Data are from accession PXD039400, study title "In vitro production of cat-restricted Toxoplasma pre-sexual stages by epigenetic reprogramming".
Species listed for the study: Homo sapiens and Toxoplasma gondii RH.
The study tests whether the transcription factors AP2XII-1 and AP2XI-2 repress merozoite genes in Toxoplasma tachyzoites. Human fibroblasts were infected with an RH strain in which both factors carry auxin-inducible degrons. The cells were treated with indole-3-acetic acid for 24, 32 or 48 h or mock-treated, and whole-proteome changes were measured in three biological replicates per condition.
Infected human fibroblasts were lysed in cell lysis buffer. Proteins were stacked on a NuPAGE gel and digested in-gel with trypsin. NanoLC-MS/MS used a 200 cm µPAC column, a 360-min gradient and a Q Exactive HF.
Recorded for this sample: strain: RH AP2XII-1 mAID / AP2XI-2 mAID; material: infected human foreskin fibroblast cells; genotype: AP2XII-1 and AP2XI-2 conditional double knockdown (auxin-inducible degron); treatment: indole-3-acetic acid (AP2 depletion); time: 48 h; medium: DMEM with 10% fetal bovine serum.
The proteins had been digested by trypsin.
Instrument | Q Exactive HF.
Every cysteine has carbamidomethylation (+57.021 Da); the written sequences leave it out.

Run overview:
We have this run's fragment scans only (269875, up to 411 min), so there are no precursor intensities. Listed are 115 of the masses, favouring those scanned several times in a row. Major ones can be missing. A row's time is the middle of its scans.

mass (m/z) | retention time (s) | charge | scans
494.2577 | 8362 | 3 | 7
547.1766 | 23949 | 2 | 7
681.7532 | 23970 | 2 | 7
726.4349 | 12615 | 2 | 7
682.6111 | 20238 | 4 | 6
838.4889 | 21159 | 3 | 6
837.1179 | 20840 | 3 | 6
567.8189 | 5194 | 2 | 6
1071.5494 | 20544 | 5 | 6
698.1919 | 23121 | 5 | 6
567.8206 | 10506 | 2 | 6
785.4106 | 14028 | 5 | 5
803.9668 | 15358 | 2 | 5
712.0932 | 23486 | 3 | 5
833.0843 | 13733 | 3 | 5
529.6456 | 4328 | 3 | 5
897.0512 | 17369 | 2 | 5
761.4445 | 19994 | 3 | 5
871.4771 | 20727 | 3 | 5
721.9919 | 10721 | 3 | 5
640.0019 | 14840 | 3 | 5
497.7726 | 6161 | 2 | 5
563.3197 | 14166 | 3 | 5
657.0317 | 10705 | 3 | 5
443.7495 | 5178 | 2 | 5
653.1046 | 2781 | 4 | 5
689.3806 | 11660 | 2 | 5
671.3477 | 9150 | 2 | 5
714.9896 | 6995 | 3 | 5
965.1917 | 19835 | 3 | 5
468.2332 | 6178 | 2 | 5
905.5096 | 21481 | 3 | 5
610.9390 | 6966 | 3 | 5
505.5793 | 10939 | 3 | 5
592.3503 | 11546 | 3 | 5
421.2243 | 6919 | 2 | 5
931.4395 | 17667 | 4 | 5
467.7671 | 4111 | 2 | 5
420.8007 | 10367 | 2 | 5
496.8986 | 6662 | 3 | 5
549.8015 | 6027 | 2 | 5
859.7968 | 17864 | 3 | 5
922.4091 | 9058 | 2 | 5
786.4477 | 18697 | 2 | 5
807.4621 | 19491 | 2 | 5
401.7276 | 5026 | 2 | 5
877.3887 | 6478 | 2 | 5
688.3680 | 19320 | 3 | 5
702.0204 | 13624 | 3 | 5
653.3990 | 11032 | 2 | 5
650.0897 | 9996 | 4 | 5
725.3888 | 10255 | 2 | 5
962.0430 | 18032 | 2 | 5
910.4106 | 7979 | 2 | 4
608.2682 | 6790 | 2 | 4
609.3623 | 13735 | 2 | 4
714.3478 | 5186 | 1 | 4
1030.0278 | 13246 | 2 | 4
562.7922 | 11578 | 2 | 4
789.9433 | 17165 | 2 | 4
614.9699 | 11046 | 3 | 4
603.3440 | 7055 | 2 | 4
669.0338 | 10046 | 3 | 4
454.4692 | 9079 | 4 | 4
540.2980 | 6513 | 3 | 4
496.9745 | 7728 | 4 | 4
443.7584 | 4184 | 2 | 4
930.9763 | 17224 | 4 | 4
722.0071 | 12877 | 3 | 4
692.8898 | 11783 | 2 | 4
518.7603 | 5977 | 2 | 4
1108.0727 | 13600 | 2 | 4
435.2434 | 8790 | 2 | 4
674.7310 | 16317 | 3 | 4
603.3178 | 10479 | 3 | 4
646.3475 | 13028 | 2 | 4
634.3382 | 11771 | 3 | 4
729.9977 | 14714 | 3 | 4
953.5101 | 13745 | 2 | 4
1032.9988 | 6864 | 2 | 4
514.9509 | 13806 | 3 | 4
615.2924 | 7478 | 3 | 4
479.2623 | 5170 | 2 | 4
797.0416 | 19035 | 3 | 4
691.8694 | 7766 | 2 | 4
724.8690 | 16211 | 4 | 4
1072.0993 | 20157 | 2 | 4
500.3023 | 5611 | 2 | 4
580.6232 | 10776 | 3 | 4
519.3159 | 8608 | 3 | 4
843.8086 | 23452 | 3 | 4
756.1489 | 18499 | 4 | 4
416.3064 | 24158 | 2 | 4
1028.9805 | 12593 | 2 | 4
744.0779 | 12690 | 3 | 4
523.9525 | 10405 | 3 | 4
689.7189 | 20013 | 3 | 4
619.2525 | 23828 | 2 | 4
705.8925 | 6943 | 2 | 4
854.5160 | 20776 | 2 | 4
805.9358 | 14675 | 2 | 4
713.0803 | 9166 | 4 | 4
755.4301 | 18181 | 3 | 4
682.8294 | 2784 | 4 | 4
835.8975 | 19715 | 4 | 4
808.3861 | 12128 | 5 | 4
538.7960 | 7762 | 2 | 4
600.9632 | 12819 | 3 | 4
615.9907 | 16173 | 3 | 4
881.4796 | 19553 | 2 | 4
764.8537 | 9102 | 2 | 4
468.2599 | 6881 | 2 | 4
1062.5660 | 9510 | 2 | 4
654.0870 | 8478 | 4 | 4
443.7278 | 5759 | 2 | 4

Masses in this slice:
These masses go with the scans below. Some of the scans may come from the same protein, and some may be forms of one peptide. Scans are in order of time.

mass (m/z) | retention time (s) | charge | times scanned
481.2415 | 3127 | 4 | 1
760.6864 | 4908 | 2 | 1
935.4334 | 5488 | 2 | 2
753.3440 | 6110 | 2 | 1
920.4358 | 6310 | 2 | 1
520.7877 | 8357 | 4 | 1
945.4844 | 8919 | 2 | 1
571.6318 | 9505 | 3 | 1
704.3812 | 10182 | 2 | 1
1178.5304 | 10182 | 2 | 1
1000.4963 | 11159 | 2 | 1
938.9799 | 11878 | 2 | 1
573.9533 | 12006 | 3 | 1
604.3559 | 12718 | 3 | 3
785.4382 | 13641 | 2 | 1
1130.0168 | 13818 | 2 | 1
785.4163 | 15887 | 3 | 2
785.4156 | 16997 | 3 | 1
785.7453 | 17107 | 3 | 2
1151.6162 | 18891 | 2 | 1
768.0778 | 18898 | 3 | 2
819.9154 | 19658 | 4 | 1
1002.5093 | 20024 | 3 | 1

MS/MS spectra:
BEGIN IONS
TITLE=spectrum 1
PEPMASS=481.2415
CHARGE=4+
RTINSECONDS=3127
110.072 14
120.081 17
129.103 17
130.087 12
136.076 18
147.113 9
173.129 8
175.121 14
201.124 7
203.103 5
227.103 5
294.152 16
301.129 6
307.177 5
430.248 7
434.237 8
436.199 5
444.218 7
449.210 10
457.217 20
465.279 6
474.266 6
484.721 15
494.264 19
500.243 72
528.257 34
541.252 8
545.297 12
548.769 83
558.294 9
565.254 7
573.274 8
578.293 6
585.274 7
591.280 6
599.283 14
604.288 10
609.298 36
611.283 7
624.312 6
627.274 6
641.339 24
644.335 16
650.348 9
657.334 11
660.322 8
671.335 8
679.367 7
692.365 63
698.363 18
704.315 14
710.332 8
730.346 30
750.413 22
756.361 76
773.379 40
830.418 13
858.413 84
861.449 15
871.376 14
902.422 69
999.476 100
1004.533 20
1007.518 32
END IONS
Best match: GVHYAIGQPPEEDRPEK (99%)
Explained peaks:
- 110.072: immonium H
- 129.103: a2+
- 130.087: y1-NH3+
- 136.076: immonium Y
- 147.113: y1+
- 227.103: int PE
- 294.152: b3+
- 301.129: int HY
- 457.217: b4+
- 500.243: y8++
- 528.257: b5+
- 548.769: y9++
- 604.288: y10-NH3++
- 627.274: int PEEDR
- 641.339: b6+
- 644.335: y5+
- 698.363: b7+
- 756.361: y6-NH3+
- 773.379: y6+
- 902.422: y7+
- 999.476: y8+

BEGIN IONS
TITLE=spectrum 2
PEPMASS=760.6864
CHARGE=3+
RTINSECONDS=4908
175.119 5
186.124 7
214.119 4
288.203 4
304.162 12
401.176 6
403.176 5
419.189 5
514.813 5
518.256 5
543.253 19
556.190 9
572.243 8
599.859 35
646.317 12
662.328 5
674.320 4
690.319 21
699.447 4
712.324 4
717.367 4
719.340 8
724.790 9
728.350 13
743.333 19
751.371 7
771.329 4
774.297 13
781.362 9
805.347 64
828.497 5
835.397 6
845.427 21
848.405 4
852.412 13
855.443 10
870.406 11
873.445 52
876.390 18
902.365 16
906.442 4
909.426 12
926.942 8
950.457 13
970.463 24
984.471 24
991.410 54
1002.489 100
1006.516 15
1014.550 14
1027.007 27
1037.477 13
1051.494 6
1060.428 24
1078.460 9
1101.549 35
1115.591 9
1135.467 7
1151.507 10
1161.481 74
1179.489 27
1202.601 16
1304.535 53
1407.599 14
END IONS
Best match: REDAAFDADSTVELNQVDER (99%)
Explained peaks:
- 175.119: y1+
- 304.162: y2+
- 401.176: b3+
- 403.176: b7++
- 419.189: y3+
- 518.256: y4+
- 543.253: b5+
- 646.317: y5+
- 662.328: a6+
- 690.319: b6+
- 743.333: y6-NH3+
- 805.347: b7+
- 855.443: y7-H2O+
- 873.445: y7+
- 876.390: b8+
- 984.471: y8-H2O+
- 991.410: b9+
- 1002.489: y8+
- 1060.428: b10-H2O+
- 1101.549: y9+
- 1161.481: b11-H2O+
- 1179.489: b11+
- 1202.601: y10+
- 1407.599: b13+

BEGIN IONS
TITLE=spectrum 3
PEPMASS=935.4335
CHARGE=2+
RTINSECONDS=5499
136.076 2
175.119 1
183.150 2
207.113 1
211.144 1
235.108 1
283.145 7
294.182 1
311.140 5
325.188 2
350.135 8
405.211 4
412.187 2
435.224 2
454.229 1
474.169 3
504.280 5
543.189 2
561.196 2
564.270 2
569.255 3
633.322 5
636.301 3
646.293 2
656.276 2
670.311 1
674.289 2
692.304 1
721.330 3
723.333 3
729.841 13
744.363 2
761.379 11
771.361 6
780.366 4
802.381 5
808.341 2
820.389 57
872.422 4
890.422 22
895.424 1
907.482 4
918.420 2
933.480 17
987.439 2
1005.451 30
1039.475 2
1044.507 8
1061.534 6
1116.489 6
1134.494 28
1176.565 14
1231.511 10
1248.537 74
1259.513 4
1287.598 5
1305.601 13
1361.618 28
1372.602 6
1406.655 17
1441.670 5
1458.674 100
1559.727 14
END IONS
Best match: YFTPLNEDEQEVTER (99%)
Explained peaks:
- 136.076: immonium Y
- 175.119: y1+
- 183.150: int PL-CO
- 211.144: int PL
- 283.145: a2+
- 311.140: b2+
- 325.188: int PLN
- 405.211: y3+
- 412.187: b3+
- 454.229: int PLNE
- 504.280: y4+
- 569.255: int PLNED
- 633.322: y5+
- 721.330: y12-NH3++
- 729.841: y12++
- 761.379: y6+
- 771.361: y13-H2O++
- 780.366: y13++
- 890.422: y7+
- 987.439: y8-H2O+
- 1005.451: y8+
- 1116.489: y9-H2O+
- 1134.494: y9+
- 1231.511: y10-NH3+
- 1248.537: y10+
- 1361.618: y11+
- 1458.674: y12+
- 1559.727: y13+

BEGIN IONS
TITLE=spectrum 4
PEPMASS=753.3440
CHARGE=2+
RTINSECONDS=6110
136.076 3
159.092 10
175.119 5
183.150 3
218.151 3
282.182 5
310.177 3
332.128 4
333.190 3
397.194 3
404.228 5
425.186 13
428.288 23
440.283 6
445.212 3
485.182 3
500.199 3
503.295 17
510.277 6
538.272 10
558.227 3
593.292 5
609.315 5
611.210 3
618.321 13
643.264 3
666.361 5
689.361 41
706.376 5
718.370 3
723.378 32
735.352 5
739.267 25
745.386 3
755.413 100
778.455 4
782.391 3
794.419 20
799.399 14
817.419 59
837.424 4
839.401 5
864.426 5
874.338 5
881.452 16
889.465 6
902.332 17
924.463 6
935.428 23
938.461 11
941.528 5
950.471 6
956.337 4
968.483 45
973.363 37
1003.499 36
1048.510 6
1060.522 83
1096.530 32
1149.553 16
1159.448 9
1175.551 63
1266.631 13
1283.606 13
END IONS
Best match: GSWDGWQADVAGTR (99%)
Explained peaks:
- 159.092: immonium W
- 175.119: y1+
- 333.190: y3+
- 404.228: y4+
- 485.182: b5-H2O+
- 503.295: y5+
- 618.321: y6+
- 689.361: y7+
- 817.419: y8+
- 1003.499: y9+
- 1060.522: y10+
- 1175.551: y11+

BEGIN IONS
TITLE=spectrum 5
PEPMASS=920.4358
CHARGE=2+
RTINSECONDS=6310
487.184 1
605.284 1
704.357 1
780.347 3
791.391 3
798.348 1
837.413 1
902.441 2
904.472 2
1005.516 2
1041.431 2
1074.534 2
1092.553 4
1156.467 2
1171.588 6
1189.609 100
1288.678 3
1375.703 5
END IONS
Best match: GYDESVPSTLSVVSEDR (99%)
Explained peaks:
- 605.284: y5+
- 704.357: y6+
- 791.391: y7+
- 904.472: y8+
- 1005.516: y9+
- 1074.534: y10-H2O+
- 1092.553: y10+
- 1171.588: y11-H2O+
- 1189.609: y11+
- 1288.678: y12+
- 1375.703: y13+

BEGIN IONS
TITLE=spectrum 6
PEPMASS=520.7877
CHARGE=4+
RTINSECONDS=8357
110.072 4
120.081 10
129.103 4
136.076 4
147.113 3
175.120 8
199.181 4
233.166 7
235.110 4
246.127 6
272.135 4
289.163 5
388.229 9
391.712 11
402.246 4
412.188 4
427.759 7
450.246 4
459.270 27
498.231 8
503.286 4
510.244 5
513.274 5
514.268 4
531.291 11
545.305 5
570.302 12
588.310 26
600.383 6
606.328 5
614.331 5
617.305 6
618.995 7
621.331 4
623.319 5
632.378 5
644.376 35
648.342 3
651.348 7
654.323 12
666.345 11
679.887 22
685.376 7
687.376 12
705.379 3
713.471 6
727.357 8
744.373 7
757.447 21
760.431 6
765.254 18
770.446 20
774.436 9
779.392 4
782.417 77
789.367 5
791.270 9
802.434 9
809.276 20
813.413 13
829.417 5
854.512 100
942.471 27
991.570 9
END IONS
Best match: ILDFDKQTQHPLLENLR (98%)
Explained peaks:
- 110.072: immonium H
- 120.081: immonium F
- 175.120: y1+
- 199.181: a2+
- 402.246: y3+
- 427.759: y7++
- 450.246: y11+++
- 513.274: y4-H2O+
- 514.268: y4-NH3+
- 531.291: y4+
- 644.376: y5+
- 854.512: y7+
- 991.570: y8+

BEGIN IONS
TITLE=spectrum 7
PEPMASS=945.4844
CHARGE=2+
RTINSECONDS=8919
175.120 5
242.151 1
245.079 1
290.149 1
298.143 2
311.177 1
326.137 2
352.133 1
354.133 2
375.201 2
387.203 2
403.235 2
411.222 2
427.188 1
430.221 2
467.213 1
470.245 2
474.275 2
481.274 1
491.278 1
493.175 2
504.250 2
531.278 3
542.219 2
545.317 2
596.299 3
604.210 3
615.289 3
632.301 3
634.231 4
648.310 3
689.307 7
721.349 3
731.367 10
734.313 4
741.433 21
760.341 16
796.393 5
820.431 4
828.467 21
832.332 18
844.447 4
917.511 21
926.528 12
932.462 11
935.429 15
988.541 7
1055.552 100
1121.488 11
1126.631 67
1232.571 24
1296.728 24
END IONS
Best match: FGM(+15.99)QNGLGQLSPVAAIDR (99%)
Explained peaks:
- 175.120: y1+
- 242.151: int VAA
- 290.149: y2+
- 352.133: b3+
- 403.235: y3+
- 474.275: y4+
- 545.317: y5+
- 634.231: b6-NH3+
- 741.433: y7+
- 828.467: y8+
- 1126.631: y11+
- 1296.728: y13+

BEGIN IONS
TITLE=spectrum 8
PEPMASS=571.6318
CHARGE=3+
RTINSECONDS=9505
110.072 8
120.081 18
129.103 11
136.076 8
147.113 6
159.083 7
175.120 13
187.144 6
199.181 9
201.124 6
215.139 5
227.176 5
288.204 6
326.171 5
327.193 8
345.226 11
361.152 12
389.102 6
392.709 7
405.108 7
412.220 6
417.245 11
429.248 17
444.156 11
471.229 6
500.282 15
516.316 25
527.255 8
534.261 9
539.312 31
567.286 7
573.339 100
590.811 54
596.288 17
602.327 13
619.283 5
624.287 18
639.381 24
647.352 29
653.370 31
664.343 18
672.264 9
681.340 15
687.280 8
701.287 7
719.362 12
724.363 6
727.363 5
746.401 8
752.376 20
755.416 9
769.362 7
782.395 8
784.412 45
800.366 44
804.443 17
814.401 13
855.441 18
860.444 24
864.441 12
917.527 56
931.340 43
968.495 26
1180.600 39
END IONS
Best match: SAQVFPDLAHFAPNAK (99%)
Explained peaks:
- 110.072: immonium H
- 120.081: immonium F
- 129.103: y1-H2O+
- 147.113: y1+
- 201.124: y2-NH3+
- 326.171: int PDL
- 392.709: y7++
- 412.220: y4-NH3+
- 429.248: y4+
- 500.282: y5+
- 590.811: y11++
- 647.352: y6+
- 664.343: y12++
- 681.340: int PDLAHF
- 784.412: y7+
- 855.441: y8+
- 1180.600: y11+

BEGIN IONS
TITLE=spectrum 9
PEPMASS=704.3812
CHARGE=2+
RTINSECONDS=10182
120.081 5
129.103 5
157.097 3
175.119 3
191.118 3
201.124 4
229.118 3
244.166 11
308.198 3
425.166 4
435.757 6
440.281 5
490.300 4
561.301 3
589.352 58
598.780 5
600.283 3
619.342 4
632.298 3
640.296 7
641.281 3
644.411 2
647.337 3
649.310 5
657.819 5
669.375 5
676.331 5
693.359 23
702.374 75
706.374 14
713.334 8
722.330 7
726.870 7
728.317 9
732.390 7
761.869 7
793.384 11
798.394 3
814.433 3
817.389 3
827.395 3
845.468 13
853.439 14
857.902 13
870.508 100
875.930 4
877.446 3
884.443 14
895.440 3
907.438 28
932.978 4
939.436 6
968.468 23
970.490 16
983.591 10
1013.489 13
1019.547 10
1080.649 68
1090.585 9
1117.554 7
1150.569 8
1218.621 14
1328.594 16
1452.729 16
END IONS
Best match: DDPPLPEIVLSGR (99%)
Explained peaks:
- 175.119: y1+
- 308.198: int PPL
- 425.166: b4+
- 435.757: y8++
- 589.352: y11++
- 644.411: y6+
- 870.508: y8+
- 983.591: y9+
- 1080.649: y10+

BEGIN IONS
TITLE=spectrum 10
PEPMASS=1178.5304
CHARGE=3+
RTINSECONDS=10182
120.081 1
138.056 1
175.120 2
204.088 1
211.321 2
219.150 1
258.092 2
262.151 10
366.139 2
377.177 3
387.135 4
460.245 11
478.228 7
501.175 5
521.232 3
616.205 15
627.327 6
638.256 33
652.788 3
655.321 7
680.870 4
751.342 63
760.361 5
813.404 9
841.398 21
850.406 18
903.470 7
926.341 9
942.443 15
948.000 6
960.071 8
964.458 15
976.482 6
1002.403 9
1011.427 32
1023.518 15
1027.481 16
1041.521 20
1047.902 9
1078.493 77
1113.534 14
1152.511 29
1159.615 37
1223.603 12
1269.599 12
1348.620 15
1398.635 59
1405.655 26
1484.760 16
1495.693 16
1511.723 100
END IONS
Best match: FVVDGHWTVNNELPCEN(+0.98)DGGNVNNVLCTDSR with an M+1 precursor (50%); or FVVDGHWTVNNELPCENDGGNVNNVLCTDSR with an M+2 precursor (40%)
Either deamidation, or the instrument picked a heavier isotope.
Explained peaks (top candidate):
- 120.081: immonium F
- 175.120: y1+
- 219.150: a2+
- 258.092: int PC
- 262.151: y2+
- 377.177: y3+
- 387.135: int PCE
- 478.228: y4+
- 627.327: a6+
- 638.256: y5+
- 655.321: b6+
- 751.342: y6+
- 813.404: a7+
- 841.398: b7+
- 850.406: y7+
- 942.443: b8+
- 964.458: y8+
- 1002.403: y18-H2O++
- 1011.427: y18++
- 1023.518: b9-H2O+
- 1041.521: b9+
- 1078.493: y9+
- 1269.599: b11+
- 1348.620: y12+
- 1398.635: b12+
- 1405.655: y13+
- 1511.723: b13+

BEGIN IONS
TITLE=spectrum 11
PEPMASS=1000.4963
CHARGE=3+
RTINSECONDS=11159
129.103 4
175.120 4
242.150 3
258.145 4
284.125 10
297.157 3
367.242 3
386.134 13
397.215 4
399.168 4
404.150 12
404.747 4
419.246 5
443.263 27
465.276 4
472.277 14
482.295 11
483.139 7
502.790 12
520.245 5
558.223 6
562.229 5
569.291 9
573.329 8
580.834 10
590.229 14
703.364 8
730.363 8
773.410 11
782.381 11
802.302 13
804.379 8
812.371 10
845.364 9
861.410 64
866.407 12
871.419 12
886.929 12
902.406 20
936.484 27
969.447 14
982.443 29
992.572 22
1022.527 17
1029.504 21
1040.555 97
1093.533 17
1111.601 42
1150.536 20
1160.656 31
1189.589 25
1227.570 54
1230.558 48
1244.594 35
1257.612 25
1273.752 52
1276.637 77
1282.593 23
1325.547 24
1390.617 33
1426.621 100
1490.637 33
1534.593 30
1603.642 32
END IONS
Best match: GVPLRPVLCPALFYDCTHDNETPAQK with an M+1 precursor (60%)
Explained peaks:
- 129.103: a2+
- 258.145: y2-NH3+
- 443.263: y4+
- 520.245: y9++
- 580.834: b11++
- 992.572: b9+
- 1160.656: b11+
- 1273.752: b12+

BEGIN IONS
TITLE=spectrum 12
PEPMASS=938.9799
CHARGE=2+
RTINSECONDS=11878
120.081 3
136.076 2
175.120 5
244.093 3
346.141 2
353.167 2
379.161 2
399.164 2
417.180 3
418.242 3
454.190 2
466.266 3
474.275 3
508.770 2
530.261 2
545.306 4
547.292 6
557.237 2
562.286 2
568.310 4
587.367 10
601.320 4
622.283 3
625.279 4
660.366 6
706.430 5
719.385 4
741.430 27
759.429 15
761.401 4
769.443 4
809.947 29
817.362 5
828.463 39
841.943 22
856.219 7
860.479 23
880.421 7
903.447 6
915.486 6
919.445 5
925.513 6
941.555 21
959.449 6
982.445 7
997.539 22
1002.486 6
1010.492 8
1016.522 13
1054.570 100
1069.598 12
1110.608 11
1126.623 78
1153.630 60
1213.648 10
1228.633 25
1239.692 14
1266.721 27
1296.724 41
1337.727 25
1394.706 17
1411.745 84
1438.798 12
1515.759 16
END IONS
Best match: FGMQN(+0.98)GLGQLSPVAAIDR with an M+2 precursor (90%)
Explained peaks:
- 120.081: immonium F
- 175.120: y1+
- 474.275: y4+
- 545.306: y5+
- 741.430: y7+
- 761.401: y15-H2O++
- 828.463: y8+
- 941.555: y9+
- 1069.598: y10+
- 1126.623: y11+
- 1239.692: y12+
- 1296.724: y13+
- 1394.706: y14-NH3+
- 1411.745: y14+

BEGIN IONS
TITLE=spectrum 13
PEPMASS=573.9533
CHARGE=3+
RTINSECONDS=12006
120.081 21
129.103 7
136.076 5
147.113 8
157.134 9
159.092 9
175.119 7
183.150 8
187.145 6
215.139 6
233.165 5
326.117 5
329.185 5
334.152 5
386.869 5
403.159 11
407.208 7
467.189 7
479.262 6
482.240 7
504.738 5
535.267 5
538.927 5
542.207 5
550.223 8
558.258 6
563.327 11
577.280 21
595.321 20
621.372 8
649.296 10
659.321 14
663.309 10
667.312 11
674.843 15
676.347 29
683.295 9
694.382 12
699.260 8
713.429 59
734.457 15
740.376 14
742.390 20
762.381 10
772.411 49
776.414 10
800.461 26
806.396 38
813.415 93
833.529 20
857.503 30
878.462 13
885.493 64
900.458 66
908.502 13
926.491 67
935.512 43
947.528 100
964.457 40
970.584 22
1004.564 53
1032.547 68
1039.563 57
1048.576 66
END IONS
Best match: MSEWFLLHVDDTVK (90%)
Explained peaks:
- 120.081: immonium F
- 129.103: y1-H2O+
- 147.113: y1+
- 159.092: immonium W
- 403.159: int SEW
- 407.208: y7++
- 467.189: int HVDD
- 577.280: y5+
- 659.321: y6-NH3+
- 676.347: y6+
- 742.390: y12-H2O++
- 813.415: y7+
- 926.491: y8+
- 1039.563: y9+

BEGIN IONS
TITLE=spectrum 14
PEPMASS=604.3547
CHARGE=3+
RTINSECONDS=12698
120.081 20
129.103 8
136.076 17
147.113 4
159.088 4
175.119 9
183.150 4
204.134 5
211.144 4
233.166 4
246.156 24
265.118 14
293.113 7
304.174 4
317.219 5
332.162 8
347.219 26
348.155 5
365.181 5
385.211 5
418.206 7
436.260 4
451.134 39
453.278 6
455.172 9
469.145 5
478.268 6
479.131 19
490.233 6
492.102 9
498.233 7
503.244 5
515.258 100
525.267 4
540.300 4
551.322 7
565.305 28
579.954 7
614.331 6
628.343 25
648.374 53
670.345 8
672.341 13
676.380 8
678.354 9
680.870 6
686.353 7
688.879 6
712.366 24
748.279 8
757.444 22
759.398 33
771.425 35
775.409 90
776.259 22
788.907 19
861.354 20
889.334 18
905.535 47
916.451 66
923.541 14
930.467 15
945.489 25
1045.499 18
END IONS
Best match: IKEVPLAATLFIPGDAR (90%)
Explained peaks:
- 120.081: immonium F
- 175.119: y1+
- 246.156: y2+
- 418.206: y4+
- 498.233: y5-NH3+
- 515.258: y5+
- 628.343: y6+
- 775.409: y7+

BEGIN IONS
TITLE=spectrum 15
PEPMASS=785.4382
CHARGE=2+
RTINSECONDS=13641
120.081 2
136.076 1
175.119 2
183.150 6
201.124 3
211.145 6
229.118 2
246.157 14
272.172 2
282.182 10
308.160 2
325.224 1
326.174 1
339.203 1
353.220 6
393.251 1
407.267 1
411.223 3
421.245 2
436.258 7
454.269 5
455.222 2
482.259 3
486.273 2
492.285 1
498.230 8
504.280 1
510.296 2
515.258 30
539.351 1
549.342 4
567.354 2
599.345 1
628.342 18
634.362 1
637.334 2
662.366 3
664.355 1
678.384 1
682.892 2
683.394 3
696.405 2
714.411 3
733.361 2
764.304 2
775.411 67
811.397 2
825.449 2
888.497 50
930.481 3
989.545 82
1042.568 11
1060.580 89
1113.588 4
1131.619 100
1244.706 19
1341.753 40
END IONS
Compared with scan 14, the neutral mass is about 241.18 Da lighter. Shared peaks include that scan's y1+, y2+, y5+, y6+ and y7+.
Best match: EVPLAATLFIPGDAR (99%)
Explained peaks:
- 120.081: immonium F
- 175.119: y1+
- 183.150: int PL-CO
- 201.124: a2+
- 211.145: int PL
- 229.118: b2+
- 246.157: y2+
- 282.182: int PLA
- 308.160: b3-H2O+
- 326.174: b3+
- 353.220: int PLAA
- 421.245: b4-H2O+
- 454.269: int PLAAT
- 486.273: y9-H2O++
- 492.285: b5-H2O+
- 498.230: y5-NH3+
- 510.296: b5+
- 515.258: y5+
- 567.354: int PLAATL
- 628.342: y6+
- 775.411: y7+
- 888.497: y8+
- 989.545: y9+
- 1042.568: y10-H2O+
- 1060.580: y10+
- 1131.619: y11+
- 1244.706: y12+
- 1341.753: y13+

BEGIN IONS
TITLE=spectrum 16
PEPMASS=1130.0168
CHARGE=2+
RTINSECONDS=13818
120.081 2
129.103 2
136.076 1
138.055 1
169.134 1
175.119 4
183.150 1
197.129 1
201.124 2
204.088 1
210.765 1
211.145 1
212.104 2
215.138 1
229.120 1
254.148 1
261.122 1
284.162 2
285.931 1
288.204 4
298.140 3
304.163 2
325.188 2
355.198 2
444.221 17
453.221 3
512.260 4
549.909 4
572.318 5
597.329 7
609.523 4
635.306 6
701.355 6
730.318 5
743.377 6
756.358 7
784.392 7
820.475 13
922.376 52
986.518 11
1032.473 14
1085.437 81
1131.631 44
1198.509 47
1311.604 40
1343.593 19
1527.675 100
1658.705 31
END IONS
Best match: EVSLTAMSELLYSCNQEER (99%)
Explained peaks:
- 136.076: immonium Y
- 175.119: y1+
- 197.129: int LT-H2O
- 201.124: a2+
- 215.138: int LT
- 229.120: b2+
- 298.140: b3-H2O+
- 304.163: y2+
- 922.376: y7+
- 1085.437: y8+
- 1198.509: y9+
- 1311.604: y10+
- 1527.675: y12+
- 1658.705: y13+

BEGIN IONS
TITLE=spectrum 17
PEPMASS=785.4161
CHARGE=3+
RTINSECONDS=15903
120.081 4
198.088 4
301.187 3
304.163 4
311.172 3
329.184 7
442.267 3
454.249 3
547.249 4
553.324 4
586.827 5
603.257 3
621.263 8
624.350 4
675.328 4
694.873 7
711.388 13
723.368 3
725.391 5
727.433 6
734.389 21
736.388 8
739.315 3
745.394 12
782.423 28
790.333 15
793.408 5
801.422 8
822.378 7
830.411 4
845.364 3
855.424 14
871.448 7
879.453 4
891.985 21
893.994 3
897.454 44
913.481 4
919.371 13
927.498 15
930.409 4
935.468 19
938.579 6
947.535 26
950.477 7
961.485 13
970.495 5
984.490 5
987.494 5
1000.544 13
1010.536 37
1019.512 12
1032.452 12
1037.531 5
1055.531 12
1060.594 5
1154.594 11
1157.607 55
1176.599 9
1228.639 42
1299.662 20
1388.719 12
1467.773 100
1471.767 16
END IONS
Best match: GSALIICTAPAAAFLDASAVAHAR (99%)
Explained peaks:
- 120.081: immonium F
- 198.088: b3-H2O+
- 301.187: a4+
- 311.172: b4-H2O+
- 329.184: b4+
- 442.267: b5+
- 454.249: y4+
- 553.324: y5+
- 624.350: y6+
- 711.388: y7+
- 725.391: y15-H2O++
- 734.389: y15++
- 782.423: y8+
- 879.453: y9-H2O+
- 897.454: y9+
- 1010.536: y10+
- 1037.531: b11-H2O+
- 1157.607: y11+
- 1228.639: y12+
- 1299.662: y13+
- 1467.773: y15+

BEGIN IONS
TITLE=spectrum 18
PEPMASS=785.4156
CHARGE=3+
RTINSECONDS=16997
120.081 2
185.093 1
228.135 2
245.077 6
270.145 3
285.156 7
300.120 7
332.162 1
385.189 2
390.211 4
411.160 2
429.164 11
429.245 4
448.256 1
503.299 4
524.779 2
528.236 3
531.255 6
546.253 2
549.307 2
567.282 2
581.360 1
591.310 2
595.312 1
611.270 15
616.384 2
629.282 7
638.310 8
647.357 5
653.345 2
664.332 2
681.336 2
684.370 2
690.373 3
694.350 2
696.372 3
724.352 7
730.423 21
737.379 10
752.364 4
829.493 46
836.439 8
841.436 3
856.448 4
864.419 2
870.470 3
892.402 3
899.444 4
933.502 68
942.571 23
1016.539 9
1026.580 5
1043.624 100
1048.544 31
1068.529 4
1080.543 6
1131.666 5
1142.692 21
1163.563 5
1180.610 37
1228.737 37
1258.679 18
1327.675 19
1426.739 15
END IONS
Against scan 8, the neutral mass is about 641.35 Da heavier. Shared peaks include that scan's y4+, y6+, y11+ and y12++.
Best match: INGLPFSAQVFPDLAHFAPNAK (90%)
Explained peaks:
- 120.081: immonium F
- 228.135: b2+
- 285.156: b3+
- 429.245: y4+
- 647.357: y6+
- 664.332: y12++
- 1180.610: y11+
- 1327.675: y12+
- 1426.739: y13+

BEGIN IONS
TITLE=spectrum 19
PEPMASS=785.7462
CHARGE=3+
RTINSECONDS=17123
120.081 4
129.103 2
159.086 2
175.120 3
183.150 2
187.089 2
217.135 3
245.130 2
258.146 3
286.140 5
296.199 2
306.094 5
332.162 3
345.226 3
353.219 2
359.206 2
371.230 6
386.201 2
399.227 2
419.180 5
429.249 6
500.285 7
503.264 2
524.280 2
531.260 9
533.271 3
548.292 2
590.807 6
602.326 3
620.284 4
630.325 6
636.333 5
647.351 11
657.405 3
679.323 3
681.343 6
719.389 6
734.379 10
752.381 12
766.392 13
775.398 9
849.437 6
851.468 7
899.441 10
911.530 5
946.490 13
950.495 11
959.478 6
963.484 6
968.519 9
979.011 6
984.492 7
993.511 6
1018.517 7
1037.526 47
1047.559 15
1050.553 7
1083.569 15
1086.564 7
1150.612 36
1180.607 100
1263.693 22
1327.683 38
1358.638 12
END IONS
Compared with scan 18, this peptide measures about 0.99 Da heavier. The peaks in common include scan 18's y4+, y6+, y11+ and y12+. Shifted by that mass: that scan's b3+ to 286.140.
Best match: IN(+0.98)GLPFSAQVFPDLAHFAPNAK (90%)
Explained peaks:
- 120.081: immonium F
- 129.103: y1-H2O+
- 258.146: a3+
- 286.140: b3+
- 332.162: int PFS
- 371.230: a4+
- 399.227: b4+
- 429.249: y4+
- 500.285: y5+
- 531.260: int PFSAQ
- 533.271: y10-H2O++
- 590.807: y11++
- 630.325: y6-NH3+
- 647.351: y6+
- 968.519: y9+
- 979.011: y18++
- 1083.569: y10+
- 1180.607: y11+
- 1327.683: y12+

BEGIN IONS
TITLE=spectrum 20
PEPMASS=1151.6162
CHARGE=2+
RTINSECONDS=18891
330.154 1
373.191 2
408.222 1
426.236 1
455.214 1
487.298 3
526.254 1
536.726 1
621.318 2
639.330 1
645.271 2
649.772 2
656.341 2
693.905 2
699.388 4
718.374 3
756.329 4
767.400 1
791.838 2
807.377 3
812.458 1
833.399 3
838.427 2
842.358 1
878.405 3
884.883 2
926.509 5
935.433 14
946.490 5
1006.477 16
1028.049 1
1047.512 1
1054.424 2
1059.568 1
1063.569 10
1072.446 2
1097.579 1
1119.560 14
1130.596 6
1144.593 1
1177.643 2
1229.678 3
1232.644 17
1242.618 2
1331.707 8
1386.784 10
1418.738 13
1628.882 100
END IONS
Best match: FTPGASLPLSVLLAGAGCAVGSTR (90%)
Explained peaks:
- 426.236: int PGASL
- 656.341: b7-H2O+
- 807.377: y8+
- 878.405: y9+
- 935.433: y10+
- 1006.477: y11+
- 1119.560: y12+
- 1232.644: y13+
- 1331.707: y14+
- 1418.738: y15+
- 1628.882: y17+

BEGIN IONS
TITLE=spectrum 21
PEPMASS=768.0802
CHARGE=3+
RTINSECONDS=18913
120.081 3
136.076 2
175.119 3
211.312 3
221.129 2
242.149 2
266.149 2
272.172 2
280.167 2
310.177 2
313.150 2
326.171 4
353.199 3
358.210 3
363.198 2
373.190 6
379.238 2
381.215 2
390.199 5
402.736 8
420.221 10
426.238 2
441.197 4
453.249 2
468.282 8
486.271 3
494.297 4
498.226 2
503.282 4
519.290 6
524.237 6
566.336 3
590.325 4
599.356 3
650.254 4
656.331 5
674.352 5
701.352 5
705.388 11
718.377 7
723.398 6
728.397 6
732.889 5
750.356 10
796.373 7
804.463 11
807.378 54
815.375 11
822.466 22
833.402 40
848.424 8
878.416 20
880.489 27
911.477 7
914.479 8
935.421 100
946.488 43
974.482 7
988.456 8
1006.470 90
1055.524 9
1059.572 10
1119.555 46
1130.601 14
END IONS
The same neutral mass as scan 20, in a different charge state and at about the same time. Recurring here: scan 20's y8+, y9+, y11+ and y12+.
Best match: FTPGASLPLSVLLAGAGCAVGSTR (99%)
Explained peaks:
- 120.081: immonium F
- 175.119: y1+
- 221.129: a2+
- 242.149: int LAG
- 313.150: int PGAS
- 363.198: y3+
- 420.221: y4+
- 426.238: int PGASL
- 519.290: y5+
- 590.325: y6+
- 674.352: b7+
- 701.352: y15-NH3++
- 750.356: y7+
- 807.378: y8+
- 878.416: y9+
- 988.456: y11-H2O+
- 1006.470: y11+
- 1119.555: y12+

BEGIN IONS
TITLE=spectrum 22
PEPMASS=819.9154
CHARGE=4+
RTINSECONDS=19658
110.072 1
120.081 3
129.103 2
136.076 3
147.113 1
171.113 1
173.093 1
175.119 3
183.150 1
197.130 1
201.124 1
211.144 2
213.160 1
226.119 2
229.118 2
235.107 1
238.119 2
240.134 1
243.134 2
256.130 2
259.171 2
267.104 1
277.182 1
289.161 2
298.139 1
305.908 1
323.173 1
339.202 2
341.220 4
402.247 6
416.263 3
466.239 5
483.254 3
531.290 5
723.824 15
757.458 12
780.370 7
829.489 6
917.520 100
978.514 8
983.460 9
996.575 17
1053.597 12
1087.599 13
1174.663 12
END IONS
Best match: DRGHGPYTVGGYGELVYAGLCGPAALLDQIR with an M+1 precursor (90%)
Explained peaks:
- 110.072: immonium H
- 136.076: immonium Y
- 175.119: y1+
- 226.119: int GPA
- 240.134: int PAA
- 416.263: y3+
- 531.290: y4+
- 723.824: b14++
- 757.458: y6+
- 780.370: b15++
- 983.460: b9+
- 996.575: y9+
- 1053.597: y10+

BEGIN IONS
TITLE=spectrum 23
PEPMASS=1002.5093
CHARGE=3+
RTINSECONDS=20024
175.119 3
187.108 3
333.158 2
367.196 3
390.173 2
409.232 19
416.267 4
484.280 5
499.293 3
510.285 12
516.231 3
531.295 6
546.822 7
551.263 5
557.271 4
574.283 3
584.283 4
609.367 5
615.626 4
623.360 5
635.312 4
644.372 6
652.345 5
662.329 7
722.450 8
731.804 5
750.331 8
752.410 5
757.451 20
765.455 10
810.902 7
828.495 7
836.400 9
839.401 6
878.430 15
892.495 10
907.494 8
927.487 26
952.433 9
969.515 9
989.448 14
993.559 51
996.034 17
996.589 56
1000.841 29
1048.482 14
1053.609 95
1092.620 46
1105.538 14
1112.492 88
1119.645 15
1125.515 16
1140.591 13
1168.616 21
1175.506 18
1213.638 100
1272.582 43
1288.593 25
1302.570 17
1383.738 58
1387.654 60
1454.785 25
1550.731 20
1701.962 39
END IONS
Best match: GHGPYTVGGYGELVYAGLCGPAALLDQIR with an M+1 precursor (99%)
Explained peaks:
- 175.119: y1+
- 416.267: y3+
- 531.295: y4+
- 644.372: y5+
- 757.451: y6+
- 828.495: y7+
- 989.448: b10+
- 996.589: y9+
- 1053.609: y10+
- 1175.506: b12+
- 1213.638: y11+
- 1288.593: b13+
- 1383.738: y13+
- 1387.654: b14+
- 1454.785: y14+
- 1550.731: b15+

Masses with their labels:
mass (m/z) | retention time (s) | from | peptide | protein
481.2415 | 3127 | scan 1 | GVHYAIGQPPEEDRPEK | Glycogen debranching enzyme (A0A7J6K127)
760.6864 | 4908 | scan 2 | REDAAFDADSTVELNQVDER | Glycogen debranching enzyme (A0A7J6K127)
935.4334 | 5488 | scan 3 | YFTPLNEDEQEVTER | Glycogen debranching enzyme (A0A7J6K127)
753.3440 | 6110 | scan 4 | GSWDGWQADVAGTR | Glycogen debranching enzyme (A0A7J6K127)
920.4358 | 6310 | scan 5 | GYDESVPSTLSVVSEDR | Glycogen debranching enzyme (A0A7J6K127)
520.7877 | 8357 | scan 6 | ILDFDKQTQHPLLENLR | Glycogen debranching enzyme (A0A7J6K127)
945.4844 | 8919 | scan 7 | FGM(+15.99)QNGLGQLSPVAAIDR | Glycogen debranching enzyme (A0A7J6K127)
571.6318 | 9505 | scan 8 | SAQVFPDLAHFAPNAK | Glycogen debranching enzyme (A0A7J6K127)
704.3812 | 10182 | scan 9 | DDPPLPEIVLSGR | Glycogen debranching enzyme (A0A7J6K127)
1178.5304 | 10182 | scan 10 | FVVDGHWTVNNELPCEN(+0.98)DGGNVNNVLCTDSR with an M+1 precursor (uncertain) | Glycogen debranching enzyme (A0A7J6K127)
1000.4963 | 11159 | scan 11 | GVPLRPVLCPALFYDCTHDNETPAQK with an M+1 precursor (uncertain) | Glycogen debranching enzyme (A0A7J6K127), if the peptide is right
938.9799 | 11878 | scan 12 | FGMQN(+0.98)GLGQLSPVAAIDR with an M+2 precursor | Glycogen debranching enzyme (A0A7J6K127)
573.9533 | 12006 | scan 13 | MSEWFLLHVDDTVK | Glycogen debranching enzyme (A0A7J6K127)
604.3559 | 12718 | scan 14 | IKEVPLAATLFIPGDAR | Glycogen debranching enzyme (A0A7J6K127)
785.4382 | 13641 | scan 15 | EVPLAATLFIPGDAR | Glycogen debranching enzyme (A0A7J6K127)
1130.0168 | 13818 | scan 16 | EVSLTAMSELLYSCNQEER | Glycogen debranching enzyme (A0A7J6K127)
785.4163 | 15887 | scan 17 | GSALIICTAPAAAFLDASAVAHAR | Glycogen debranching enzyme (A0A7J6K127)
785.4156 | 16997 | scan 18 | INGLPFSAQVFPDLAHFAPNAK | Glycogen debranching enzyme (A0A7J6K127)
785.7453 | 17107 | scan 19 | IN(+0.98)GLPFSAQVFPDLAHFAPNAK | Glycogen debranching enzyme (A0A7J6K127)
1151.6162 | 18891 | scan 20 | FTPGASLPLSVLLAGAGCAVGSTR | Glycogen debranching enzyme (A0A7J6K127)
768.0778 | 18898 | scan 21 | FTPGASLPLSVLLAGAGCAVGSTR | Glycogen debranching enzyme (A0A7J6K127)
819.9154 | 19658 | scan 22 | DRGHGPYTVGGYGELVYAGLCGPAALLDQIR with an M+1 precursor | Glycogen debranching enzyme (A0A7J6K127)
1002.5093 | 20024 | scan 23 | GHGPYTVGGYGELVYAGLCGPAALLDQIR with an M+1 precursor | Glycogen debranching enzyme (A0A7J6K127)

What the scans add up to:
- Scans 1, 2, 3, 4, 5, 6, 7, 8, 9, 10, 12, 13, 14, 15, 16, 17, 18, 19, 20, 21, 22 and 23: 19 peptides of Glycogen debranching enzyme (TGRH88_046500, A0A7J6K127, Toxoplasma gondii). These scans cover residues 371-384, 499-513, 656-673, 708-727, 779-819, 887-900, 914-930, 935-965, 1037-1066, 1076-1097, 1115-1138 and 1167-1233 of its 1882 residues. Scan 11 may belong here too.